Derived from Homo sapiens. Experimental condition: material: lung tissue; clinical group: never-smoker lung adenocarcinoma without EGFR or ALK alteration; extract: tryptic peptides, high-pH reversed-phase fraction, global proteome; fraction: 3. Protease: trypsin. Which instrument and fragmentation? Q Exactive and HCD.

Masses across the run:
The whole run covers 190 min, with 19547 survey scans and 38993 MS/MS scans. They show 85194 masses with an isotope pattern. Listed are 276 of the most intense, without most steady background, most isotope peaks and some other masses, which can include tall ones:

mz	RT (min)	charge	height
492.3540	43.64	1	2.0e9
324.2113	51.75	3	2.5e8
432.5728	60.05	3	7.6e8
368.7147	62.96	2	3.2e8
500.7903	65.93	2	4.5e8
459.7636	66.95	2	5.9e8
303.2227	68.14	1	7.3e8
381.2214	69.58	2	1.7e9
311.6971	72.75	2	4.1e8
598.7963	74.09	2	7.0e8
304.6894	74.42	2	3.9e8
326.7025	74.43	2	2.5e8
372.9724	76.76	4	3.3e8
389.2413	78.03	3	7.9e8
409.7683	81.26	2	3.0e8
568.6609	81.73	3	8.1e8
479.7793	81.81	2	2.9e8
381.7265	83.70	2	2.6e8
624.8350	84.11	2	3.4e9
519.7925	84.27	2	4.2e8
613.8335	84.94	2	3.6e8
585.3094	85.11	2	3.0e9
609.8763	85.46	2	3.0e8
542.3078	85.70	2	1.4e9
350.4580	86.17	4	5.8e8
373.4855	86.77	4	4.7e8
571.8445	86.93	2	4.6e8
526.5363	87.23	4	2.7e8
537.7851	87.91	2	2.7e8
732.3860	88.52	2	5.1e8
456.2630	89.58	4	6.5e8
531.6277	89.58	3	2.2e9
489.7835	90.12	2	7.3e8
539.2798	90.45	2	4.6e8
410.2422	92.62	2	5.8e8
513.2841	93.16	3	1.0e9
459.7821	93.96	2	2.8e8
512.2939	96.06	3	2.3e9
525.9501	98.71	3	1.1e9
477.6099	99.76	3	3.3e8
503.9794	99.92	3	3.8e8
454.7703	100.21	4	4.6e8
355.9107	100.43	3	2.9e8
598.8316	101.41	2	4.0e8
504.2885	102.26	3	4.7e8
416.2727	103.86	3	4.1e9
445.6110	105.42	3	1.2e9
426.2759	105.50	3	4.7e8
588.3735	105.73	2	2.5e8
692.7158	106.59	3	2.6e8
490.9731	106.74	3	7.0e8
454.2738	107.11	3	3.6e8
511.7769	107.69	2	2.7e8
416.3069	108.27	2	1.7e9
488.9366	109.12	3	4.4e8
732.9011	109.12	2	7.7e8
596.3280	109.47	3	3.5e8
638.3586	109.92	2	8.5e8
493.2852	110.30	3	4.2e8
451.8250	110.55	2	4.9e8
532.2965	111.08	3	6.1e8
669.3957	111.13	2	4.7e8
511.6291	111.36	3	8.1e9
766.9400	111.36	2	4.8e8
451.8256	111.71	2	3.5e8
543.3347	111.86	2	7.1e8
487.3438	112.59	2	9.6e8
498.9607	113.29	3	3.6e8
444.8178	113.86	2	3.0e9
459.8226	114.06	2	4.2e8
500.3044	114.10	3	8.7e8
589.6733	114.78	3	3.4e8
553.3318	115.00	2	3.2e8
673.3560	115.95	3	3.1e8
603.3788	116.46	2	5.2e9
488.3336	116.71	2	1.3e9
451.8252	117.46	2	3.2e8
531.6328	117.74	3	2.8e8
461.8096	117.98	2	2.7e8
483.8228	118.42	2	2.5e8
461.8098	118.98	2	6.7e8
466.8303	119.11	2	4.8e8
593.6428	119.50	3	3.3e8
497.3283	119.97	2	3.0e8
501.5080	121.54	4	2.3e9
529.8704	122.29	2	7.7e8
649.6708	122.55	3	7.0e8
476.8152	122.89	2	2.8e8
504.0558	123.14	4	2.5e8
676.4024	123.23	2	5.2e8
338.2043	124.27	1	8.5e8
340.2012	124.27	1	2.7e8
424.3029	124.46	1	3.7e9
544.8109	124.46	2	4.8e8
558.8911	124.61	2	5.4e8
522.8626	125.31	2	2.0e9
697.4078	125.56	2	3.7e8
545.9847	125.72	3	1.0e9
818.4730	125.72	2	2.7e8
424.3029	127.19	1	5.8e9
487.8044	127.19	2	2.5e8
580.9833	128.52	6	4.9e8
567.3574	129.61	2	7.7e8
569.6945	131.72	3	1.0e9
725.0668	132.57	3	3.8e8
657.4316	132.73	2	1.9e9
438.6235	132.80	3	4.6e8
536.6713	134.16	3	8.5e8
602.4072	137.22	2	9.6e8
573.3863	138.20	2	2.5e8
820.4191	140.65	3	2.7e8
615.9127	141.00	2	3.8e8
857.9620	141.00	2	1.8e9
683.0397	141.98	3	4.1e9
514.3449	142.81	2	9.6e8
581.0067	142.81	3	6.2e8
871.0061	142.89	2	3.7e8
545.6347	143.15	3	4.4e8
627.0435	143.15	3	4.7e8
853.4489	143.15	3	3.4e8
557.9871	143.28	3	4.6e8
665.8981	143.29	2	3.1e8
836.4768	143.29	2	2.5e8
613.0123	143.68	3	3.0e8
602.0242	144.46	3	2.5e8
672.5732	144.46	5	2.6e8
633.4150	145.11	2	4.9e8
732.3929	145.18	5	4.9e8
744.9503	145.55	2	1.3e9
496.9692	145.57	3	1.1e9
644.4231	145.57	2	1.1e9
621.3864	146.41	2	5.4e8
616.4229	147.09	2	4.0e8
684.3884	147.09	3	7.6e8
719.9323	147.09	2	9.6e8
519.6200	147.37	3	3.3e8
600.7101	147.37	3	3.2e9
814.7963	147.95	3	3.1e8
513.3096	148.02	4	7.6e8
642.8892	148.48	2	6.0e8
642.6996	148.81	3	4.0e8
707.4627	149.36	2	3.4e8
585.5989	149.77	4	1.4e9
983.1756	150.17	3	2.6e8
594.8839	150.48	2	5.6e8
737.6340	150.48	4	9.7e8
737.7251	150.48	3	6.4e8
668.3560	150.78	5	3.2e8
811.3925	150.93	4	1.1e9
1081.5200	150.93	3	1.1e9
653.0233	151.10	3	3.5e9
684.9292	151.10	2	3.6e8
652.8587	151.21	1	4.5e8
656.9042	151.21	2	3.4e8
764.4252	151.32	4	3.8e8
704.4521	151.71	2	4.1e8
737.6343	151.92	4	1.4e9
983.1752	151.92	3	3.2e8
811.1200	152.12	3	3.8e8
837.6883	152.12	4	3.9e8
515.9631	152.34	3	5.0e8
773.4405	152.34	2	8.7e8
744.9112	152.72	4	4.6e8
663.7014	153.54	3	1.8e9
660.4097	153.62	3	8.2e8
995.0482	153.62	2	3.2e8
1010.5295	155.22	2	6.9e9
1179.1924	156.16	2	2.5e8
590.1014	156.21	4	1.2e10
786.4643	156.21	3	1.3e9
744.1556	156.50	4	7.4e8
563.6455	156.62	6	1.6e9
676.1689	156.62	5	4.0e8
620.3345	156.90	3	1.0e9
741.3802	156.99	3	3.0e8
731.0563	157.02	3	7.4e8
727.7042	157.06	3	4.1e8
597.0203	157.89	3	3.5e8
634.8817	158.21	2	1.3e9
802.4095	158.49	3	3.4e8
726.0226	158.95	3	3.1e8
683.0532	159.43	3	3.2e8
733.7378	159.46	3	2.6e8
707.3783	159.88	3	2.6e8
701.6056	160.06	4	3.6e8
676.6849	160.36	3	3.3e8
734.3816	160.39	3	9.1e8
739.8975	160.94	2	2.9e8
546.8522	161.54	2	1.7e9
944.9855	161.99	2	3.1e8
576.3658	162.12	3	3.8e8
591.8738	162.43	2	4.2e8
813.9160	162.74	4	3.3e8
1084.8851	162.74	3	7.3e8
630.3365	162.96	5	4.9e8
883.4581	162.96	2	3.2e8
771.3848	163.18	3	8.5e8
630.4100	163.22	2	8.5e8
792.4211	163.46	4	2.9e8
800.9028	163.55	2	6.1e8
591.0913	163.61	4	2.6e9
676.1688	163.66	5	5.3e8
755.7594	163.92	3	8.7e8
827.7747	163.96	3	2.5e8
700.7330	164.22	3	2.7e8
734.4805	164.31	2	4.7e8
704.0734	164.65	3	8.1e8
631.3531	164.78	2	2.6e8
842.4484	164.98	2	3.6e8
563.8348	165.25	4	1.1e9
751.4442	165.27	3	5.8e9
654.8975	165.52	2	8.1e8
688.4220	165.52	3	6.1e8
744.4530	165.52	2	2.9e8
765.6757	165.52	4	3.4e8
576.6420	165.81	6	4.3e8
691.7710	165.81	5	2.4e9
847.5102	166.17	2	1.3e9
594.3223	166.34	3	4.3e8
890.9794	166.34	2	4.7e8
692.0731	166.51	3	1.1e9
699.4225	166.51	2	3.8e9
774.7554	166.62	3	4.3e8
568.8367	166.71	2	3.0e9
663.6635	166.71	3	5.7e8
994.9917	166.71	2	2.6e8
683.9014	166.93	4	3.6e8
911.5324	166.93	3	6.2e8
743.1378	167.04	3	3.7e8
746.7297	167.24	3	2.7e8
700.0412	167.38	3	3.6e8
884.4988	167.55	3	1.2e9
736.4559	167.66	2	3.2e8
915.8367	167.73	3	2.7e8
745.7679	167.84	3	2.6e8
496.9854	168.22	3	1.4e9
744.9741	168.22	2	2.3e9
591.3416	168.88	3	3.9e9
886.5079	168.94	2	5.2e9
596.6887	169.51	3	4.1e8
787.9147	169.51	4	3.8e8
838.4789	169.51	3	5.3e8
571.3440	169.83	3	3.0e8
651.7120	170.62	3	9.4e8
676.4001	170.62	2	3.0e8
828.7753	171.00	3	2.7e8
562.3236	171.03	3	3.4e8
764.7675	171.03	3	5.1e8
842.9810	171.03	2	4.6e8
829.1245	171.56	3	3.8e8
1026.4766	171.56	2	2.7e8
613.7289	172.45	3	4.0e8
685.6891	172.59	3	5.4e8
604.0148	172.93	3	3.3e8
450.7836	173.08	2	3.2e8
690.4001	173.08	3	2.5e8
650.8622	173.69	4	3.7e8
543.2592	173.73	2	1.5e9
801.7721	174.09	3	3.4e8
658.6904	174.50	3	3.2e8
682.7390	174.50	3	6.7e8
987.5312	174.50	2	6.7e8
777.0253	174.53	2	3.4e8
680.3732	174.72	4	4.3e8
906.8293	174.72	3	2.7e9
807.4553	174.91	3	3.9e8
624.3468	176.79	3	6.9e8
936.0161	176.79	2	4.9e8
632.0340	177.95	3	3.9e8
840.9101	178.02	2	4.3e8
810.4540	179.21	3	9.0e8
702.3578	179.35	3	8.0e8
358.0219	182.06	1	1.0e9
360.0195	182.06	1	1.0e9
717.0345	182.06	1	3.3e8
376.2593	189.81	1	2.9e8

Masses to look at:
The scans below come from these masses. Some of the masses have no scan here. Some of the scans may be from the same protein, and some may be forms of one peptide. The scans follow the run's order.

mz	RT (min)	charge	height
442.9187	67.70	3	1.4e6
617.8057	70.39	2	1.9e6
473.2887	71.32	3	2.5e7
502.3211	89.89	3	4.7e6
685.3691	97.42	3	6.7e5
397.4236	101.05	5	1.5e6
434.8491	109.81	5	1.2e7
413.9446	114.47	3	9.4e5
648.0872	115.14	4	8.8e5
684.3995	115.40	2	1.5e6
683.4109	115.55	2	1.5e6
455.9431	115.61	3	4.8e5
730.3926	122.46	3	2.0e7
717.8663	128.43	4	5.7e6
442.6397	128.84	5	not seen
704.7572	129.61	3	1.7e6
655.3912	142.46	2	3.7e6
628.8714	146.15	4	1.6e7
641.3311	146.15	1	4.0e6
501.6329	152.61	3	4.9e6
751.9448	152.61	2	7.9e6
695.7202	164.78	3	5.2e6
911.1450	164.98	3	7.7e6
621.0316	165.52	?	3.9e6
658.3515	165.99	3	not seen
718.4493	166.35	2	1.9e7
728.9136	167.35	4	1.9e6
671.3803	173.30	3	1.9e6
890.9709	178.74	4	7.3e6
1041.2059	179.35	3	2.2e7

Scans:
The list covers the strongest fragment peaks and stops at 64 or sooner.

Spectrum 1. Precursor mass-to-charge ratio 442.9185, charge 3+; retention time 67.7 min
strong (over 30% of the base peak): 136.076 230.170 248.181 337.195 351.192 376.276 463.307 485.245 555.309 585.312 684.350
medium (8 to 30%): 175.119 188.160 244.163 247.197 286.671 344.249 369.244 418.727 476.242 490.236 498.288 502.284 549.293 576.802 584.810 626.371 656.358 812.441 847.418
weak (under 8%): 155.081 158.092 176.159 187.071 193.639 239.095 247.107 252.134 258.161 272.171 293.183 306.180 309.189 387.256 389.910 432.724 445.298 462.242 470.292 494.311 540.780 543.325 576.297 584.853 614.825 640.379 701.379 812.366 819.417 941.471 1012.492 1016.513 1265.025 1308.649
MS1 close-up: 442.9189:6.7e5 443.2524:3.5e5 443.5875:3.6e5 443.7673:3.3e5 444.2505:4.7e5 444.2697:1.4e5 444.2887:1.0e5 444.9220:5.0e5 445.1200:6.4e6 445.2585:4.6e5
What each peak is:
376.28 → y1
463.31 → y2
626.37 → y3
812.44 → y5
941.47 → y6
193.64 → b1++
258.16 → b2++
286.67 → b3++
701.38 → b4
351.19 → b4++
432.72 → b5++
476.24 → b6++
445.30 → y2-H2O
462.24 → y6-H2O++
498.29 → b2-NH3
555.31 → b3-NH3
684.35 → b4-NH3
847.42 → b5-NH3
187.07 → internal EG
136.08 → immonium Y
230.17 → cleaved tag
Proposed sequence: (tmt)-REGEYSK(tmt)
P(correct): 99%
From: Large ribosomal subunit protein uL14m (MRPL14, Q6P1L8)

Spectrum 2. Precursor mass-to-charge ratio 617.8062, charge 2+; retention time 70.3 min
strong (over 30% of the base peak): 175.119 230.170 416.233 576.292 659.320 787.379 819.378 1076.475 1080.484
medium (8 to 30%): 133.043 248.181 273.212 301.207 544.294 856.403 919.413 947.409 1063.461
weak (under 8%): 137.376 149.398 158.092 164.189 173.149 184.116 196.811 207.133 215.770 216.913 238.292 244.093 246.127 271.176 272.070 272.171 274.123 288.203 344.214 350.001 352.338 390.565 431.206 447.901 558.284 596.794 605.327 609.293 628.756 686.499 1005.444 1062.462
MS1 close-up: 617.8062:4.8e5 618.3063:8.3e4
What each peak is:
175.12 → y1
288.20 → y2
576.29 → y4
819.38 → y6
301.21 → b1
416.23 → b2
544.29 → b3
659.32 → b4
787.38 → b5
947.41 → b6
158.09 → y1-NH3
271.18 → y2-NH3
431.21 → y3-NH3
558.28 → y4-H2O
273.21 → a1
919.41 → a6
609.29 → p-NH3++
244.09 → internal DQ
246.13 → internal C(cam)I-CO
274.12 → internal C(cam)I
133.04 → immonium C(cam)
230.17 → cleaved tag
Proposed sequence: (tmt)-ADQDQC(cam)IR
P(correct): 99%
From: Haptoglobin (HP, P00738)

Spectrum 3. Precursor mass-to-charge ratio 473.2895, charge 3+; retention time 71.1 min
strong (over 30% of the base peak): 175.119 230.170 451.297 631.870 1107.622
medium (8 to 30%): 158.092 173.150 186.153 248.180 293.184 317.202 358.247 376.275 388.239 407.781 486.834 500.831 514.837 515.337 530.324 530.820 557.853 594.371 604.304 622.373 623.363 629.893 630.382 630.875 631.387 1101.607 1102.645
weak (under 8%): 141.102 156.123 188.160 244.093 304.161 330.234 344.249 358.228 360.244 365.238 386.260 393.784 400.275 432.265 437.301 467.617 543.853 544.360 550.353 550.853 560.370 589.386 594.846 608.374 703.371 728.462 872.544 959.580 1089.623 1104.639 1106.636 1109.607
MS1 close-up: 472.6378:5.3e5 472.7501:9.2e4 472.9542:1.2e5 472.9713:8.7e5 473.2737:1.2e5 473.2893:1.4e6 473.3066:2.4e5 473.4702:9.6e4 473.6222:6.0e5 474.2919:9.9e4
What each peak is:
175.12 → y1
304.16 → y2
604.30 → y5
703.37 → y6
530.82 → y7++
358.23 → b1
358.25 → b2++
407.78 → b3++
451.30 → b4++
500.83 → b5++
557.85 → b6++
622.37 → b7++
158.09 → y1-NH3
330.23 → a1
467.62 → p-NH3+++
230.17 → cleaved tag
Proposed sequence: (tmt)-QK(tmt)VSVNER
P(correct): 99%
From: Haptoglobin (HP, P00738)

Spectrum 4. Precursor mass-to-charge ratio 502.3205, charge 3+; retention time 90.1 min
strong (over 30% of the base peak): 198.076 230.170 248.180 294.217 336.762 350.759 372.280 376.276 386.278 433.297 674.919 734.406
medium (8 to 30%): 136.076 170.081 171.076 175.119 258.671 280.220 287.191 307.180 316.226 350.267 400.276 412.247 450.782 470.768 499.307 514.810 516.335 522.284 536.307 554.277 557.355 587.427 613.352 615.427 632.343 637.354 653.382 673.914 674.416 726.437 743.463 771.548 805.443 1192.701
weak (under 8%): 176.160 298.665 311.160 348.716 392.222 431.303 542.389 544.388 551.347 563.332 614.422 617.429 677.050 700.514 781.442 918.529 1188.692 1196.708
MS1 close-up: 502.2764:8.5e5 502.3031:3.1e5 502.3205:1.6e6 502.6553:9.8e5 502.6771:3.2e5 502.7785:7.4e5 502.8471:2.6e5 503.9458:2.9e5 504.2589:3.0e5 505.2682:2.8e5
What each peak is:
376.28 → y1
536.31 → y2
637.35 → y3
734.41 → y4
805.44 → y5
918.53 → y6
587.43 → b1
294.22 → b1++
700.51 → b2
350.76 → b2++
771.55 → b3
386.28 → b3++
230.17 → cleaved tag
Proposed sequence: (tmt)-K(tmt)LAPTC(cam)K(tmt)
P(correct): 99%
From: Protein Niban 2 (NIBAN2, Q96TA1)

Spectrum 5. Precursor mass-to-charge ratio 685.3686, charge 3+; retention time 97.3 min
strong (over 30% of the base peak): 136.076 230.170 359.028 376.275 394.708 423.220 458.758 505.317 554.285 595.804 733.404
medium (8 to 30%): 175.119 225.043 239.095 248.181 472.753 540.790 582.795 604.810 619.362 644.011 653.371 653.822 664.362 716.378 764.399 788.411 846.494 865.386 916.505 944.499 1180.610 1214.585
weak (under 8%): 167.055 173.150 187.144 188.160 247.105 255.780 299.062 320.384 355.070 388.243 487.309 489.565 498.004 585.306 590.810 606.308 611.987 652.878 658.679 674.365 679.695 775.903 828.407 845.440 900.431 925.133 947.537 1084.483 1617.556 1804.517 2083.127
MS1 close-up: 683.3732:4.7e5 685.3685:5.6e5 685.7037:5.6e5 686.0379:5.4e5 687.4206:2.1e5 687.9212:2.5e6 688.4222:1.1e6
What each peak is:
376.28 → y1
505.32 → y2
619.36 → y3
733.40 → y4
846.49 → y5
947.54 → y6
788.41 → b5
394.71 → b5++
845.44 → b6
423.22 → b6++
944.50 → b7
472.75 → b7++
554.29 → b8++
604.81 → b9++
487.31 → y2-H2O
716.38 → y4-NH3
828.41 → b6-NH3
595.80 → b9-H2O++
916.51 → a7
679.70 → p-NH3+++
136.08 → immonium Y
230.17 → cleaved tag
Proposed sequence: (tmt)-RTEGDGVYTLNNEK(tmt)
P(correct): 99%
From: Haptoglobin (HP, P00738)

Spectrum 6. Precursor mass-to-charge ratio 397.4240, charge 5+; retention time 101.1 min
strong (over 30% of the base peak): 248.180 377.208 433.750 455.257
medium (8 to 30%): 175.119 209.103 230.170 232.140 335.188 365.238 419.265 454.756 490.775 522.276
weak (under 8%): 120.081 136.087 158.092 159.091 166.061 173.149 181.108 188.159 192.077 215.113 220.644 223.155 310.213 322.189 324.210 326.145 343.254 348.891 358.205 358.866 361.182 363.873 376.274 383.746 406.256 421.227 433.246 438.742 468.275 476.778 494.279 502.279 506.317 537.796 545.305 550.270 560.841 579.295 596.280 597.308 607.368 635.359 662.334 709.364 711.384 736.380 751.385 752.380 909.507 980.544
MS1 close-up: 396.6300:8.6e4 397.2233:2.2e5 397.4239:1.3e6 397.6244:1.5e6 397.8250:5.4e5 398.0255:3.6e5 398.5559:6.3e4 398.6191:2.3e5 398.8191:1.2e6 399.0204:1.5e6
What each peak is: no assignments
Proposed sequence: no reliable match

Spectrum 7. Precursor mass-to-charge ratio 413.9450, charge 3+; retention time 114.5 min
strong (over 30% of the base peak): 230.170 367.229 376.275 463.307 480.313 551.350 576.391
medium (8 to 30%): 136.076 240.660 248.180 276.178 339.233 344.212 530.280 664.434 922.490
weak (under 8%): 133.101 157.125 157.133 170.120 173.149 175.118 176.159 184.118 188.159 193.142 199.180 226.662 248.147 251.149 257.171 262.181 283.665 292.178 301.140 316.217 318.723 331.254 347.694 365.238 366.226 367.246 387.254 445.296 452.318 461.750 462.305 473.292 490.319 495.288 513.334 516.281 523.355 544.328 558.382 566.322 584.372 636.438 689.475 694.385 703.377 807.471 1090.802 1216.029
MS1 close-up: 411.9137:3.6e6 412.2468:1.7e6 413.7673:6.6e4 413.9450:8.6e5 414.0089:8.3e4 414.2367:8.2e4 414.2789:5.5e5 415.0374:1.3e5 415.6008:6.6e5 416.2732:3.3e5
What each peak is:
376.28 → y1
463.31 → y2
576.39 → y3
689.48 → y4
367.23 → b1
184.12 → b1++
480.31 → b2
240.66 → b2++
551.35 → b3
276.18 → b3++
664.43 → b4
445.30 → y2-H2O
558.38 → y3-H2O
462.31 → b2-H2O
339.23 → a1
452.32 → a2
523.36 → a3
636.44 → a4
230.17 → cleaved tag
Proposed sequence: (tmt)-HLAILSK(tmt)
P(correct): 98%
From: Thioredoxin domain-containing protein 9 (TXNDC9, O14530)
Further peaks fit a co-eluting peptide: (tmt)-HQAQIDHYLGLANK(tmt) [z=5] - y2 490.32, b2 495.29, b3 566.32, b4 694.39, b5 807.47, b6 922.49

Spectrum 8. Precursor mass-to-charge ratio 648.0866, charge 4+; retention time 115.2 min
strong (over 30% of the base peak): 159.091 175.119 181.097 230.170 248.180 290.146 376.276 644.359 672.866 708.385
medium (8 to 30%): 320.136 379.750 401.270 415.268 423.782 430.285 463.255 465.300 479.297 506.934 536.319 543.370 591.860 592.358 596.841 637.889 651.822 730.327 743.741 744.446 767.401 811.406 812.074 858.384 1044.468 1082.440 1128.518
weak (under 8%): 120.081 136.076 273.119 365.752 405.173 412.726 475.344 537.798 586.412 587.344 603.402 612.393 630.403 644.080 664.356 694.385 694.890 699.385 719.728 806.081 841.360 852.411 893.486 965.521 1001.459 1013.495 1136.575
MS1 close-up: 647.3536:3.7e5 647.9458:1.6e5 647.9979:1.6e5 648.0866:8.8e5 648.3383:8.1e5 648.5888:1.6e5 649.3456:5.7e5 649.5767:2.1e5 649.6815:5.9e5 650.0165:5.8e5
What each peak is:
175.12 → y1
290.15 → y2
405.17 → y3
651.82 → y10++
379.75 → b3++
415.27 → b4++
479.30 → b5++
536.32 → b6++
644.36 → b8++
672.87 → b9++
708.39 → b10++
767.40 → b16+++
273.12 → y2-NH3
730.33 → y5-NH3
858.38 → y6-NH3
1044.47 → y7-NH3
664.36 → b9-NH3++
699.39 → b10-H2O++
159.09 → immonium W
230.17 → cleaved tag
Proposed sequence: (tmt)-K(tmt)GNAQNTDGAIWQWRDDR
P(correct): 99%
From: E3 ubiquitin-protein ligase TRIP12 (TRIP12, Q14669)

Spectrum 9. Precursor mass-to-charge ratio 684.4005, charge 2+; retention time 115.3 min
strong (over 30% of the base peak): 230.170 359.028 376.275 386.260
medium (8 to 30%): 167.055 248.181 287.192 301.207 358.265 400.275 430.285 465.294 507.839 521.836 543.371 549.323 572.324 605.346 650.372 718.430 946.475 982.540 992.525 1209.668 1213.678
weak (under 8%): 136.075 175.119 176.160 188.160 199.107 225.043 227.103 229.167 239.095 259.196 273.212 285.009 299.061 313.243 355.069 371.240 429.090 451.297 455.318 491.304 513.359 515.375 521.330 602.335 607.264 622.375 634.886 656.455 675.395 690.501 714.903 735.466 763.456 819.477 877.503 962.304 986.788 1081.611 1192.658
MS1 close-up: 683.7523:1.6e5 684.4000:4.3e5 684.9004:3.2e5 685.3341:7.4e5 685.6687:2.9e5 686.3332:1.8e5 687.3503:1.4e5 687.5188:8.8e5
What each peak is:
376.28 → y1
491.30 → y2
605.35 → y3
718.43 → y4
819.48 → y5
982.54 → y6
1081.61 → y7
287.19 → b1
386.26 → b2
549.32 → b3
650.37 → b4
763.46 → b5
877.50 → b6
992.53 → b7
259.20 → a1
358.27 → a2
521.33 → a3
622.38 → a4
675.40 → p-H2O++
136.08 → immonium Y
230.17 → cleaved tag
Proposed sequence: (tmt)-GVYTLNDK(tmt)
P(correct): 99%
From: Haptoglobin (HP, P00738) (or a close relative)

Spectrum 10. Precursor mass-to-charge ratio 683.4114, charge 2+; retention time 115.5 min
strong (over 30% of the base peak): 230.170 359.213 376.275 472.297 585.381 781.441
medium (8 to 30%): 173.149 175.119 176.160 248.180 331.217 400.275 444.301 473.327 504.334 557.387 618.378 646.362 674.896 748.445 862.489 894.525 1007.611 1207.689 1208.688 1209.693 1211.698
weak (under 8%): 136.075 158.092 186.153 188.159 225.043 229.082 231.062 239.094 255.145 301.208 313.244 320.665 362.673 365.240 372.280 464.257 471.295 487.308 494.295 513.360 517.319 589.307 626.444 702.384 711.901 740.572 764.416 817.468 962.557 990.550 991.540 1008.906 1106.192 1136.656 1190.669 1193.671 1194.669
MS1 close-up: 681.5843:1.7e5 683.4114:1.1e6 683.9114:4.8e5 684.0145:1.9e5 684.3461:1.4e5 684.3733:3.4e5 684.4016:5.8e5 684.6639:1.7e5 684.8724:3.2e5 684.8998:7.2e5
What each peak is:
376.28 → y1
504.33 → y2
618.38 → y3
781.44 → y4
894.53 → y5
1007.61 → y6
359.21 → b1
472.30 → b2
585.38 → b3
748.45 → b4
862.49 → b5
990.55 → b6
487.31 → y2-NH3
764.42 → y4-NH3
331.22 → a1
444.30 → a2
557.39 → a3
962.56 → a6
674.90 → p-NH3++
136.08 → immonium Y
230.17 → cleaved tag
Proposed sequence: (tmt)-ELIYNQK(tmt)
P(correct): 99%
From: Signal-regulatory protein gamma (SIRPG, Q9P1W8) (or a close relative)

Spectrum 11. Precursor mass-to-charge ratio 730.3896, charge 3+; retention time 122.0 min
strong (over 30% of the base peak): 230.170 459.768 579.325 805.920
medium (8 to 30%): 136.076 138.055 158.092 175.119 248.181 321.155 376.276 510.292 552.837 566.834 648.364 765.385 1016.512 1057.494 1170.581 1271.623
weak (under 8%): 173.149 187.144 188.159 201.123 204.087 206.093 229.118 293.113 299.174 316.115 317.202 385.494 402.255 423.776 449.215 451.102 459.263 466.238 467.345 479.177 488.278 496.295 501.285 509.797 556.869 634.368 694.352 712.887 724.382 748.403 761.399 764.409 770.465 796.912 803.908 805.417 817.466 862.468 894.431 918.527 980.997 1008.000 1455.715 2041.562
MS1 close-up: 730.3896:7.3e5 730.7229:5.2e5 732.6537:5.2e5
What each peak is:
175.12 → y1
466.24 → y3
579.33 → y4
694.35 → y5
765.39 → y6
894.43 → y7
1057.49 → y8
1170.58 → y9
1271.62 → y10
317.20 → b1
402.26 → b3++
918.53 → b4
459.77 → b4++
510.29 → b5++
566.83 → b6++
648.36 → b7++
712.89 → b8++
748.40 → b9++
805.92 → b10++
862.47 → b11++
158.09 → y1-NH3
321.16 → y2-NH3
449.22 → y3-NH3
501.29 → b5-H2O++
796.91 → b10-H2O++
724.38 → p-H2O+++
201.12 → internal DL-CO
229.12 → internal DL
293.11 → internal YE
316.12 → internal EAD
479.18 → internal YEAD
136.08 → immonium Y
230.17 → cleaved tag
Proposed sequence: (tmt)-SK(tmt)EDTIYEADLQYR
P(correct): 99%
From: Integrin alpha-1 (ITGA1, P56199)

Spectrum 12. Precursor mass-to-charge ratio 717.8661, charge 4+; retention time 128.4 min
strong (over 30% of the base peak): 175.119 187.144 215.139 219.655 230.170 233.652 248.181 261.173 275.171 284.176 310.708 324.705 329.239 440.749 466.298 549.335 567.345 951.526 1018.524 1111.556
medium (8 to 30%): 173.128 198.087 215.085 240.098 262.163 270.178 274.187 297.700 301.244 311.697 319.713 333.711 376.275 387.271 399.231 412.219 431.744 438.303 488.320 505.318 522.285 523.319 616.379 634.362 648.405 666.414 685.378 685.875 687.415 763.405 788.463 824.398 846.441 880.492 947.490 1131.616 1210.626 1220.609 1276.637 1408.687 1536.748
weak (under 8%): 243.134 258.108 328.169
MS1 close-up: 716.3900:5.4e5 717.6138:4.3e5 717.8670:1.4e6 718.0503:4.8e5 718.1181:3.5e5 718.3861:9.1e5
What each peak is:
175.12 → y1
274.19 → y2
387.27 → y3
488.32 → y4
616.38 → y5
687.42 → y6
788.46 → y7
951.53 → y8
1111.56 → y9
1210.63 → y10
329.24 → b1
466.30 → b2
233.65 → b2++
567.35 → b3
284.18 → b3++
666.41 → b4
333.71 → b4++
399.23 → b5++
1408.69 → y12-CH4SO
1536.75 → y13-CH4SO
549.34 → b3-H2O
275.17 → b3-H2O++
648.41 → b4-H2O
324.71 → b4-H2O++
880.49 → b6-H2O
440.75 → b6-H2O++
301.24 → a1
438.30 → a2
187.14 → internal TL-CO
215.14 → internal TL
240.10 → internal EQ-H2O
243.13 → internal LE
258.11 → internal EQ
230.17 → cleaved tag
Proposed sequence: (tmt)-VHTVMTLEQQDM(ox)VC(cam)YTAQTLVR
P(correct): 85%
From: Interleukin enhancer-binding factor 2 (ILF2, Q12905)

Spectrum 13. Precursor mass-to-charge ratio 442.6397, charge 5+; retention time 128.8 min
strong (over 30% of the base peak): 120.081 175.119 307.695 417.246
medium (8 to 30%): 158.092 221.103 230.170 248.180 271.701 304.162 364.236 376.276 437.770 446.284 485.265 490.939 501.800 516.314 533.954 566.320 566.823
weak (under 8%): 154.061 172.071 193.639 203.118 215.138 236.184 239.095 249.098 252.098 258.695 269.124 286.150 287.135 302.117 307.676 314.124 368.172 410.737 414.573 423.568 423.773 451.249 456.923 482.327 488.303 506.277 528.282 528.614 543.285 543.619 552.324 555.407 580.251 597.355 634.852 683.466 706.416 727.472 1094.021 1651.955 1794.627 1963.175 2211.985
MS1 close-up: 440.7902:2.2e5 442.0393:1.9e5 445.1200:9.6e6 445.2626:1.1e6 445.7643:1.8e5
What each peak is:
175.12 → y1
304.16 → y2
417.25 → y3
516.31 → y4
193.64 → b1++
307.70 → b3++
727.47 → b4
364.24 → b4++
437.77 → b5++
501.80 → b6++
566.32 → b7++
634.85 → b8++
423.57 → b8+++
158.09 → y1-NH3
286.15 → y2-H2O
287.14 → y2-NH3
482.33 → b2-NH3
597.36 → b3-NH3
120.08 → immonium F
230.17 → cleaved tag
566.82 → b7++ isotope
Proposed sequence: (tmt)-RLDLFQEHM(ox)FEVLER as its M+2 isotope
P(correct): 90%
From: Protein polybromo-1 (PBRM1, Q86U86)

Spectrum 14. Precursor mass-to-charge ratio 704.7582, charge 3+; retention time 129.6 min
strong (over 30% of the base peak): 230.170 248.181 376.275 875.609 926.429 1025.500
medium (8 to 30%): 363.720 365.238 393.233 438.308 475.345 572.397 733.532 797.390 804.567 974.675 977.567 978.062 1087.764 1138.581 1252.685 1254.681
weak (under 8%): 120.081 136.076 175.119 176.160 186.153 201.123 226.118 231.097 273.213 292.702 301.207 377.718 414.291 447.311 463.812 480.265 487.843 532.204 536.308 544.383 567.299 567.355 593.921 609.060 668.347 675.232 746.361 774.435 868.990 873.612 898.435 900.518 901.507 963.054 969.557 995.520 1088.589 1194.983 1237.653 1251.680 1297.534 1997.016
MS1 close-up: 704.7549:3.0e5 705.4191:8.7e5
What each peak is:
376.28 → y1
733.53 → y2
804.57 → y3
875.61 → y4
438.31 → y4++
974.68 → y5
487.84 → y5++
1087.76 → y6
544.38 → y6++
593.92 → y7++
393.23 → b1
480.27 → b2
567.30 → b3
668.35 → b4
797.39 → b5
926.43 → b6
1025.50 → b7
1138.58 → b8
1237.65 → b9
868.99 → b12++
365.24 → a1
898.44 → a6
231.10 → internal TE
136.08 → immonium Y
230.17 → cleaved tag
Proposed sequence: (tmt)-YSSTEEVLVAAK(tmt)K(tmt)
P(correct): 99%
From: Integrin alpha-1 (ITGA1, P56199)

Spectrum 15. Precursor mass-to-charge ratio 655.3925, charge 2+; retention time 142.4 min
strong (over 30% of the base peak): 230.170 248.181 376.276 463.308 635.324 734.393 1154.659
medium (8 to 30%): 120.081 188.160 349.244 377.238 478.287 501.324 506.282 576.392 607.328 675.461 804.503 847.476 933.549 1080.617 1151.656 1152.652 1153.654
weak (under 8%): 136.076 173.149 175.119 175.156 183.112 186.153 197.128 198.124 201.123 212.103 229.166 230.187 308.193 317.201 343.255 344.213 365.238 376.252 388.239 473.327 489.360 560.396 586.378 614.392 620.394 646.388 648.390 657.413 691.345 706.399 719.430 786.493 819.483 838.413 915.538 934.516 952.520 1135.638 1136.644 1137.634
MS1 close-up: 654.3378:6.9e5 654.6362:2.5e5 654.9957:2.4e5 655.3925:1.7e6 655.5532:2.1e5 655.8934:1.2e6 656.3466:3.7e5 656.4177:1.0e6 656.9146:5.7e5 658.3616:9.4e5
What each peak is:
376.28 → y1
463.31 → y2
576.39 → y3
675.46 → y4
804.50 → y5
933.55 → y6
377.24 → b1
506.28 → b2
635.32 → b3
734.39 → b4
847.48 → b5
934.52 → b6
786.49 → y5-H2O
915.54 → y6-H2O
349.24 → a1
478.29 → a2
607.33 → a3
706.40 → a4
819.48 → a5
646.39 → p-H2O++
183.11 → internal LS-H2O
201.12 → internal LS
120.08 → immonium F
230.17 → cleaved tag
Proposed sequence: (tmt)-FEEVLSK(tmt)
P(correct): 50%
Other candidates: (tmt)-FEEVISK(tmt) (confidence 50%)
These differ only by I and L, which have the same mass.
From: Protein Niban 2 (NIBAN2, Q96TA1) (or a close relative)

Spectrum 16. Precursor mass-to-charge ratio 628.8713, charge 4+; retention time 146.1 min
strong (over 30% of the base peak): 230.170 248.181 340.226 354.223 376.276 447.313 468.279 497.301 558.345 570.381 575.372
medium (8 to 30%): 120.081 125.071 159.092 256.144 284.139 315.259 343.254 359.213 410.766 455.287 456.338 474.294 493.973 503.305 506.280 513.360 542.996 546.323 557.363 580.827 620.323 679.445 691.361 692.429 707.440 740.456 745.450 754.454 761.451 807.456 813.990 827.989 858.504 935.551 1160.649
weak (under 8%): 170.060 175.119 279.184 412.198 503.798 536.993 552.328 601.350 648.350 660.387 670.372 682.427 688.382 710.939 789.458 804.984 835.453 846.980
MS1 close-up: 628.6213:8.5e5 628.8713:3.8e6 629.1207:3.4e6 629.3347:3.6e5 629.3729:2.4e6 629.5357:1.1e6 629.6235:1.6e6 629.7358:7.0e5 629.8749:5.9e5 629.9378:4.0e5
What each peak is:
376.28 → y1
447.31 → y2
575.37 → y3
761.45 → y4
858.50 → y5
789.46 → y10++
846.98 → y11++
343.25 → b1
456.34 → b2
513.36 → b3
570.38 → b4
707.44 → b5
354.22 → b5++
410.77 → b6++
935.55 → b7
468.28 → b7++
503.80 → b8++
682.43 → b9++
455.29 → b9+++
710.94 → b10++
474.29 → b10+++
754.45 → b11++
503.31 → b11+++
827.99 → b12++
552.33 → b12+++
557.36 → y3-H2O
558.35 → y3-NH3
745.45 → b11-H2O++
315.26 → a1
679.45 → a5
256.14 → internal PW-CO
284.14 → internal PW
412.20 → internal PWQ
601.35 → internal DAK(tmt)G
120.08 → immonium F
159.09 → immonium W
230.17 → cleaved tag
Proposed sequence: (tmt)-ILGGHLDAK(tmt)GSFPWQAK(tmt)
P(correct): 99%
From: Haptoglobin (HP, P00738) (or a close relative)

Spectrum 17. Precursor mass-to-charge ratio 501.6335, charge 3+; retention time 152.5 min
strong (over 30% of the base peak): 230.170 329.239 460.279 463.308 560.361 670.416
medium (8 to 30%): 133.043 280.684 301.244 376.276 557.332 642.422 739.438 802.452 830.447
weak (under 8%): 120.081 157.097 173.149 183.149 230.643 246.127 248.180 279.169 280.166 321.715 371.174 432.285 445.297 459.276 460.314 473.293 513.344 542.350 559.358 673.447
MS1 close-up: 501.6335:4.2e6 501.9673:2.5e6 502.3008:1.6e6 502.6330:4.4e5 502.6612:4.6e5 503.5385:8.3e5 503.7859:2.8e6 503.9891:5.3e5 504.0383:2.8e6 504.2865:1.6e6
What each peak is:
376.28 → y1
463.31 → y2
560.36 → y3
280.68 → y3++
673.45 → y4
329.24 → b1
460.28 → b2
557.33 → b3
670.42 → b4
830.45 → b5
445.30 → y2-H2O
542.35 → y3-H2O
301.24 → a1
432.29 → a2
642.42 → a4
802.45 → a5
371.17 → internal PIC(cam)
133.04 → immonium C(cam)
230.17 → cleaved tag
Proposed sequence: (tmt)-VMPIC(cam)LPSK(tmt)
P(correct): 99%
From: Haptoglobin (HP, P00738) (or a close relative)

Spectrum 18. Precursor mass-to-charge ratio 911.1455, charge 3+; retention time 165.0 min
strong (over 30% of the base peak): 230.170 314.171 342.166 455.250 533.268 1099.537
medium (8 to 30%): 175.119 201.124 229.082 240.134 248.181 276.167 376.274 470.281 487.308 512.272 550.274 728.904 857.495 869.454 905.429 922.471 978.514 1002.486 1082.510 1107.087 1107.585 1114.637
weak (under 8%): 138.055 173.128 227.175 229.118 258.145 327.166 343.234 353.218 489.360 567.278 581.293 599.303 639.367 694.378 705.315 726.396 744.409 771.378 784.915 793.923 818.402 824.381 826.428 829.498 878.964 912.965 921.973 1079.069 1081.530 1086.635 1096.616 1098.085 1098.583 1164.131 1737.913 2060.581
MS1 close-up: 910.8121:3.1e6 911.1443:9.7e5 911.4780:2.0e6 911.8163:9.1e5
What each peak is:
175.12 → y1
276.17 → y2
533.27 → y4
705.32 → y6
818.40 → y7
905.43 → y8
1002.49 → y9
1099.54 → y10
550.27 → y10++
728.90 → y11++
229.08 → b2
342.17 → b3
455.25 → b4
512.27 → b5
599.30 → b6
1081.53 → y10-H2O
1082.51 → y10-NH3
784.92 → y12-NH3++
581.29 → b6-H2O
694.38 → b7-H2O
314.17 → a3
173.13 → internal SI-CO
201.12 → internal SI
227.18 → internal LL
229.12 → internal DL
240.13 → internal LGS-H2O
258.15 → internal LGS
487.31 → internal EK(tmt)
567.28 → internal PPSLGD
230.17 → cleaved tag
Proposed sequence: (ac)-ADLLGSILSSM(ox)EK(tmt)PPSLGDQETR
P(correct): 90%
From: Sperm-associated antigen 7 (SPAG7, O75391)

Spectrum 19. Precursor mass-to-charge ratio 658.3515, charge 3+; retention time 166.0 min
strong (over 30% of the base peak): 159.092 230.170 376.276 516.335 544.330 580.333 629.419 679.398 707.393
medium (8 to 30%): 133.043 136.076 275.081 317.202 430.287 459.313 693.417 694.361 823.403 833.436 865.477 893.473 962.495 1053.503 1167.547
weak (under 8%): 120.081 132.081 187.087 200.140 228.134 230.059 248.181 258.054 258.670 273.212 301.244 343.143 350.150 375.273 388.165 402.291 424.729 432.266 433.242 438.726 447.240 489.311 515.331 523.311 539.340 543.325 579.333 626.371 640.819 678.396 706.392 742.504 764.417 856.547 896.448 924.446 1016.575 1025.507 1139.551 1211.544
What each peak is:
376.28 → y1
523.31 → y2
580.33 → y3
693.42 → y4
317.20 → b1
430.29 → b2
544.33 → b3
707.39 → b4
893.47 → b5
1053.50 → b6
1167.55 → b7
459.31 → y2-CH4SO
629.42 → y4-CH4SO
742.50 → y5-CH4SO
856.55 → y6-CH4SO
1016.58 → y7-CH4SO
402.29 → a2
516.34 → a3
679.40 → a4
865.48 → a5
1025.51 → a6
1139.55 → a7
200.14 → internal LN-CO
228.13 → internal LN
275.08 → internal C(cam)N
350.15 → internal YW
388.17 → internal C(cam)NL
133.04 → immonium C(cam)
136.08 → immonium Y
159.09 → immonium W
230.17 → cleaved tag
Proposed sequence: (tmt)-SLNYWC(cam)NLLGM(ox)K(tmt)
P(correct): 99%
From: Glyoxalase domain-containing protein 4 (GLOD4, Q9HC38)

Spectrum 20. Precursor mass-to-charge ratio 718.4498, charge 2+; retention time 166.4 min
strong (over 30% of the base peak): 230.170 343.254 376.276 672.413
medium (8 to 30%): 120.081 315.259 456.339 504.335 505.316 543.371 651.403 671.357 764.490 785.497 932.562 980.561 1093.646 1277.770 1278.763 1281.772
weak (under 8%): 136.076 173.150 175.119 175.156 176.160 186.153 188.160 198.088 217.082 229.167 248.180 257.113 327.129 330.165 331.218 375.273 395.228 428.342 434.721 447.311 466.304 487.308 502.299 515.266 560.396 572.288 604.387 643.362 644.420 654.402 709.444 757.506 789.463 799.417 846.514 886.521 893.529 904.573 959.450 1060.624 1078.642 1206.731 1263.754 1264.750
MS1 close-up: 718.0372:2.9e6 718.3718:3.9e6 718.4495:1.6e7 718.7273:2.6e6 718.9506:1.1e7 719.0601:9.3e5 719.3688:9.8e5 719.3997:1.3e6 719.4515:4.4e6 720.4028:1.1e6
What each peak is:
376.28 → y1
504.34 → y2
651.40 → y3
764.49 → y4
893.53 → y5
980.56 → y6
1093.65 → y7
343.25 → b1
456.34 → b2
543.37 → b3
672.41 → b4
785.50 → b5
932.56 → b6
1060.62 → b7
487.31 → y2-NH3
654.40 → b4-H2O
315.26 → a1
428.34 → a2
644.42 → a4
757.51 → a5
904.57 → a6
709.44 → p-H2O++
217.08 → internal SE
330.17 → internal ISE
120.08 → immonium F
230.17 → cleaved tag
Proposed sequence: (tmt)-LISELFQK(tmt)
P(correct): 99%
From: Protein polybromo-1 (PBRM1, Q86U86)

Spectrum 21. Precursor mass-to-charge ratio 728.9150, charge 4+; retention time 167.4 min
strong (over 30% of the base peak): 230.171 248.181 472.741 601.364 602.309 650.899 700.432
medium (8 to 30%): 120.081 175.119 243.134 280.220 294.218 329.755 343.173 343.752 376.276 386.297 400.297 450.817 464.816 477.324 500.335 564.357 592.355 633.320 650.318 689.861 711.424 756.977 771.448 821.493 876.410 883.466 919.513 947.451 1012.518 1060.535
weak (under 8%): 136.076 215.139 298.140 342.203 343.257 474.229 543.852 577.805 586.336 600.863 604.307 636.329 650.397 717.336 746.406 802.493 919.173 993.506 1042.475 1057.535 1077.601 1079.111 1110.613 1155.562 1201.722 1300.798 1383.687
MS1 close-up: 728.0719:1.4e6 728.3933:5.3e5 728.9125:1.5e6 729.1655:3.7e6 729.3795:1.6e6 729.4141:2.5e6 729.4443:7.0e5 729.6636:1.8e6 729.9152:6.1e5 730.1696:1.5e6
What each peak is:
175.12 → y1
602.31 → y5
717.34 → y6
472.74 → y8++
636.33 → y11++
1057.54 → y19++
294.22 → b1++
343.75 → b2++
400.30 → b3++
464.82 → b4++
500.34 → b5++
543.85 → b6++
1201.72 → b7
601.36 → b7++
1300.80 → b8
650.90 → b8++
700.43 → b9++
756.98 → b10++
821.49 → b11++
1042.48 → y9-NH3
1155.56 → y10-NH3
592.36 → b7-H2O++
215.14 → internal IE-CO
243.13 → internal IE
342.20 → internal VIE
343.17 → internal DAR
230.17 → cleaved tag
Proposed sequence: (tmt)-K(tmt)VIEASDVVLEVLDARDPLGC(cam)R
P(correct): 99%
From: Guanine nucleotide-binding protein-like 3 (GNL3, Q9BVP2)

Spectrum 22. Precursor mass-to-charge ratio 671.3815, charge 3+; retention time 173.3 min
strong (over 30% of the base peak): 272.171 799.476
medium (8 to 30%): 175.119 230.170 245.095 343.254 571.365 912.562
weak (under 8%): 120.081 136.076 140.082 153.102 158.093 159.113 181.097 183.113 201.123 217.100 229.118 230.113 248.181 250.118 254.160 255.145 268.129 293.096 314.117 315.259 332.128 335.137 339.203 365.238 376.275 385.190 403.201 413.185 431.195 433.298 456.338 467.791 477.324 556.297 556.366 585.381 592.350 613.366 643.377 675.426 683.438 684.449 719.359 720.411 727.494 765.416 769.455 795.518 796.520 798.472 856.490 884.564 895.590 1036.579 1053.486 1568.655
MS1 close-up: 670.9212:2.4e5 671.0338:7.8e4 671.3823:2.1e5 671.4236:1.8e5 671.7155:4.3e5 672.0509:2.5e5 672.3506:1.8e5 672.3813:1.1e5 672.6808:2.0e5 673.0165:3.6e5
What each peak is:
175.12 → y1
272.17 → y2
613.37 → y5
769.46 → y7
856.49 → y8
343.25 → b1
456.34 → b2
571.37 → b3
684.45 → b4
799.48 → b5
912.56 → b6
158.09 → y1-NH3
254.16 → y2-H2O
255.15 → y2-NH3
1036.58 → y10-CH4SO
315.26 → a1
884.56 → a6
201.12 → internal LD-CO
217.10 → internal PM(ox)-CO
229.12 → internal LD
245.10 → internal PM(ox)
314.12 → internal PM(ox)S-H2O
332.13 → internal PM(ox)S
431.20 → internal PM(ox)SV
230.17 → cleaved tag
Proposed sequence: (tmt)-ILDIDIPM(ox)SVGIIDPR
P(correct): 99%
From: Alpha-globin transcription factor CP2 (TFCP2, Q12800)

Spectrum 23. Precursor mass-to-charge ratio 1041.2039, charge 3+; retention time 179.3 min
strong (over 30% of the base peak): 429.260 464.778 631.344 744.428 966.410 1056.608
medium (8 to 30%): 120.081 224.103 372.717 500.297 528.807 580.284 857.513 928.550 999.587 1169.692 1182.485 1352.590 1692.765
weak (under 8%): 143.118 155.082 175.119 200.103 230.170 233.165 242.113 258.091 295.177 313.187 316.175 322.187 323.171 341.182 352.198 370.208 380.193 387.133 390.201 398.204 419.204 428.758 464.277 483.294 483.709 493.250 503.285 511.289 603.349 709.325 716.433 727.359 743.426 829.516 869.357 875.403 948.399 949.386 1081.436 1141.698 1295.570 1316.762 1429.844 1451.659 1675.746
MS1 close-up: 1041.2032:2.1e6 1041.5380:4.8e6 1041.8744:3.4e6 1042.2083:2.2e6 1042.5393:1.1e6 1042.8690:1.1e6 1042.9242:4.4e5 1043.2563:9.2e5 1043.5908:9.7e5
What each peak is:
175.12 → y1
322.19 → y2
493.25 → y4
580.28 → y5
709.33 → y6
869.36 → y7
966.41 → y8
483.71 → y8++
1081.44 → y9
1182.49 → y10
1295.57 → y11
1352.59 → y12
1451.66 → y13
1692.77 → y16
390.20 → b1
503.29 → b2
631.34 → b3
744.43 → b4
857.51 → b5
928.55 → b6
999.59 → b7
1056.61 → b8
1169.69 → b9
1316.76 → b10
1429.84 → b11
419.20 → y3-NH3
948.40 → y8-H2O
949.39 → y8-NH3
1675.75 → y16-NH3
603.35 → a3
716.43 → a4
829.52 → a5
1141.70 → a9
155.08 → internal PG
200.10 → internal AAG
224.10 → internal PGS-H2O
242.11 → internal PGS
258.09 → internal PC(cam)
313.19 → internal LAAG
341.18 → internal PGSV
387.13 → internal PC(cam)E
398.20 → internal PGSVG
511.29 → internal PGSVGI
120.08 → immonium F
230.17 → cleaved tag
Proposed sequence: (tmt)-C(cam)LQILAAGLFLPGSVGITDPC(cam)ESGNFR
P(correct): 99%
From: Interleukin enhancer-binding factor 2 (ILF2, Q12905)

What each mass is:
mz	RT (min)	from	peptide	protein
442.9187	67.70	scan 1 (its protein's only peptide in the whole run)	(tmt)-REGEYSK(tmt)	MRPL14 (rests on one peptide)
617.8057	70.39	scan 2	(tmt)-ADQDQC(cam)IR	HP
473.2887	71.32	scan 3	(tmt)-QK(tmt)VSVNER	HP
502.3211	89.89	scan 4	(tmt)-K(tmt)LAPTC(cam)K(tmt)	NIBAN2
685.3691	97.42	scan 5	(tmt)-RTEGDGVYTLNNEK(tmt)	HP
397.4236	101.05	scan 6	unknown	-
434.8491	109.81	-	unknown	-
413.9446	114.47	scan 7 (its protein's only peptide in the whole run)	(tmt)-HLAILSK(tmt)	TXNDC9 (rests on one peptide)
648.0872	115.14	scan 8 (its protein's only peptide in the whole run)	(tmt)-K(tmt)GNAQNTDGAIWQWRDDR	TRIP12 (rests on one peptide)
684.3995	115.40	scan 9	(tmt)-GVYTLNDK(tmt)	HP (or a close relative)
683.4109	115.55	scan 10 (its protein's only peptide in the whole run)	(tmt)-ELIYNQK(tmt)	SIRPG (or a close relative) (rests on one peptide)
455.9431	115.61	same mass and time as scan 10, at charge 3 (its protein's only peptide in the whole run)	(tmt)-ELIYNQK(tmt)	SIRPG (or a close relative) (rests on one peptide)
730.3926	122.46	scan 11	(tmt)-SK(tmt)EDTIYEADLQYR	ITGA1
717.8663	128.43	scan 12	(tmt)-VHTVMTLEQQDM(ox)VC(cam)YTAQTLVR	ILF2
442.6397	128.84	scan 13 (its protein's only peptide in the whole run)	(tmt)-RLDLFQEHM(ox)FEVLER as its M+2 isotope	PBRM1 (rests on one peptide)
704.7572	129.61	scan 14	(tmt)-YSSTEEVLVAAK(tmt)K(tmt)	ITGA1
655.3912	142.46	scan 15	(tmt)-FEEVLSK(tmt) (I or L uncertain)	NIBAN2 (or a close relative)
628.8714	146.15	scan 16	(tmt)-ILGGHLDAK(tmt)GSFPWQAK(tmt)	HP (or a close relative)
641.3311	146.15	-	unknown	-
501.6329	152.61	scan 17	(tmt)-VMPIC(cam)LPSK(tmt)	HP (or a close relative)
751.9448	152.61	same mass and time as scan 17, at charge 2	(tmt)-VMPIC(cam)LPSK(tmt)	HP (or a close relative)
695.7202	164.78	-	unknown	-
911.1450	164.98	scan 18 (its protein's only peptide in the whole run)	(ac)-ADLLGSILSSM(ox)EK(tmt)PPSLGDQETR	SPAG7 (rests on one peptide)
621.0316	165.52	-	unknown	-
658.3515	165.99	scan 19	(tmt)-SLNYWC(cam)NLLGM(ox)K(tmt)	GLOD4
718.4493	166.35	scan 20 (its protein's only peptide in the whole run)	(tmt)-LISELFQK(tmt)	PBRM1 (rests on one peptide)
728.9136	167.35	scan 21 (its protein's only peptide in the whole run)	(tmt)-K(tmt)VIEASDVVLEVLDARDPLGC(cam)R	GNL3 (rests on one peptide)
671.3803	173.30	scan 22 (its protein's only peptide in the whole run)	(tmt)-ILDIDIPM(ox)SVGIIDPR	TFCP2 (rests on one peptide)
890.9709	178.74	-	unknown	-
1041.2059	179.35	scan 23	(tmt)-C(cam)LQILAAGLFLPGSVGITDPC(cam)ESGNFR	ILF2

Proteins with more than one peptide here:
- Scans 2, 3, 5, 9, 16 and 17: 6 peptides of Haptoglobin (HP, P00738). These scans cover residues 64-71, 118-131, 162-178, 254-270 and 304-311 of its 406 residues. 3 of the peptides could also come from a close relative.
- Scans 4 and 15: 2 peptides of Protein Niban 2 (NIBAN2, Q96TA1). These scans cover residues 287-293 and 507-513 of its 746 residues. 1 of the peptides could also come from a close relative.
- Scans 11 and 14: 2 peptides of Integrin alpha-1 (ITGA1, P56199). These scans cover residues 227-239 and 710-723 of its 1179 residues.
- Scans 12 and 23: 2 peptides of Interleukin enhancer-binding factor 2 (ILF2, Q12905). These scans cover residues 271-319 of its 390 residues.
- Scans 13 and 20: 2 peptides of Protein polybromo-1 (PBRM1, Q86U86). These scans cover residues 203-210 and 836-850 of its 1689 residues.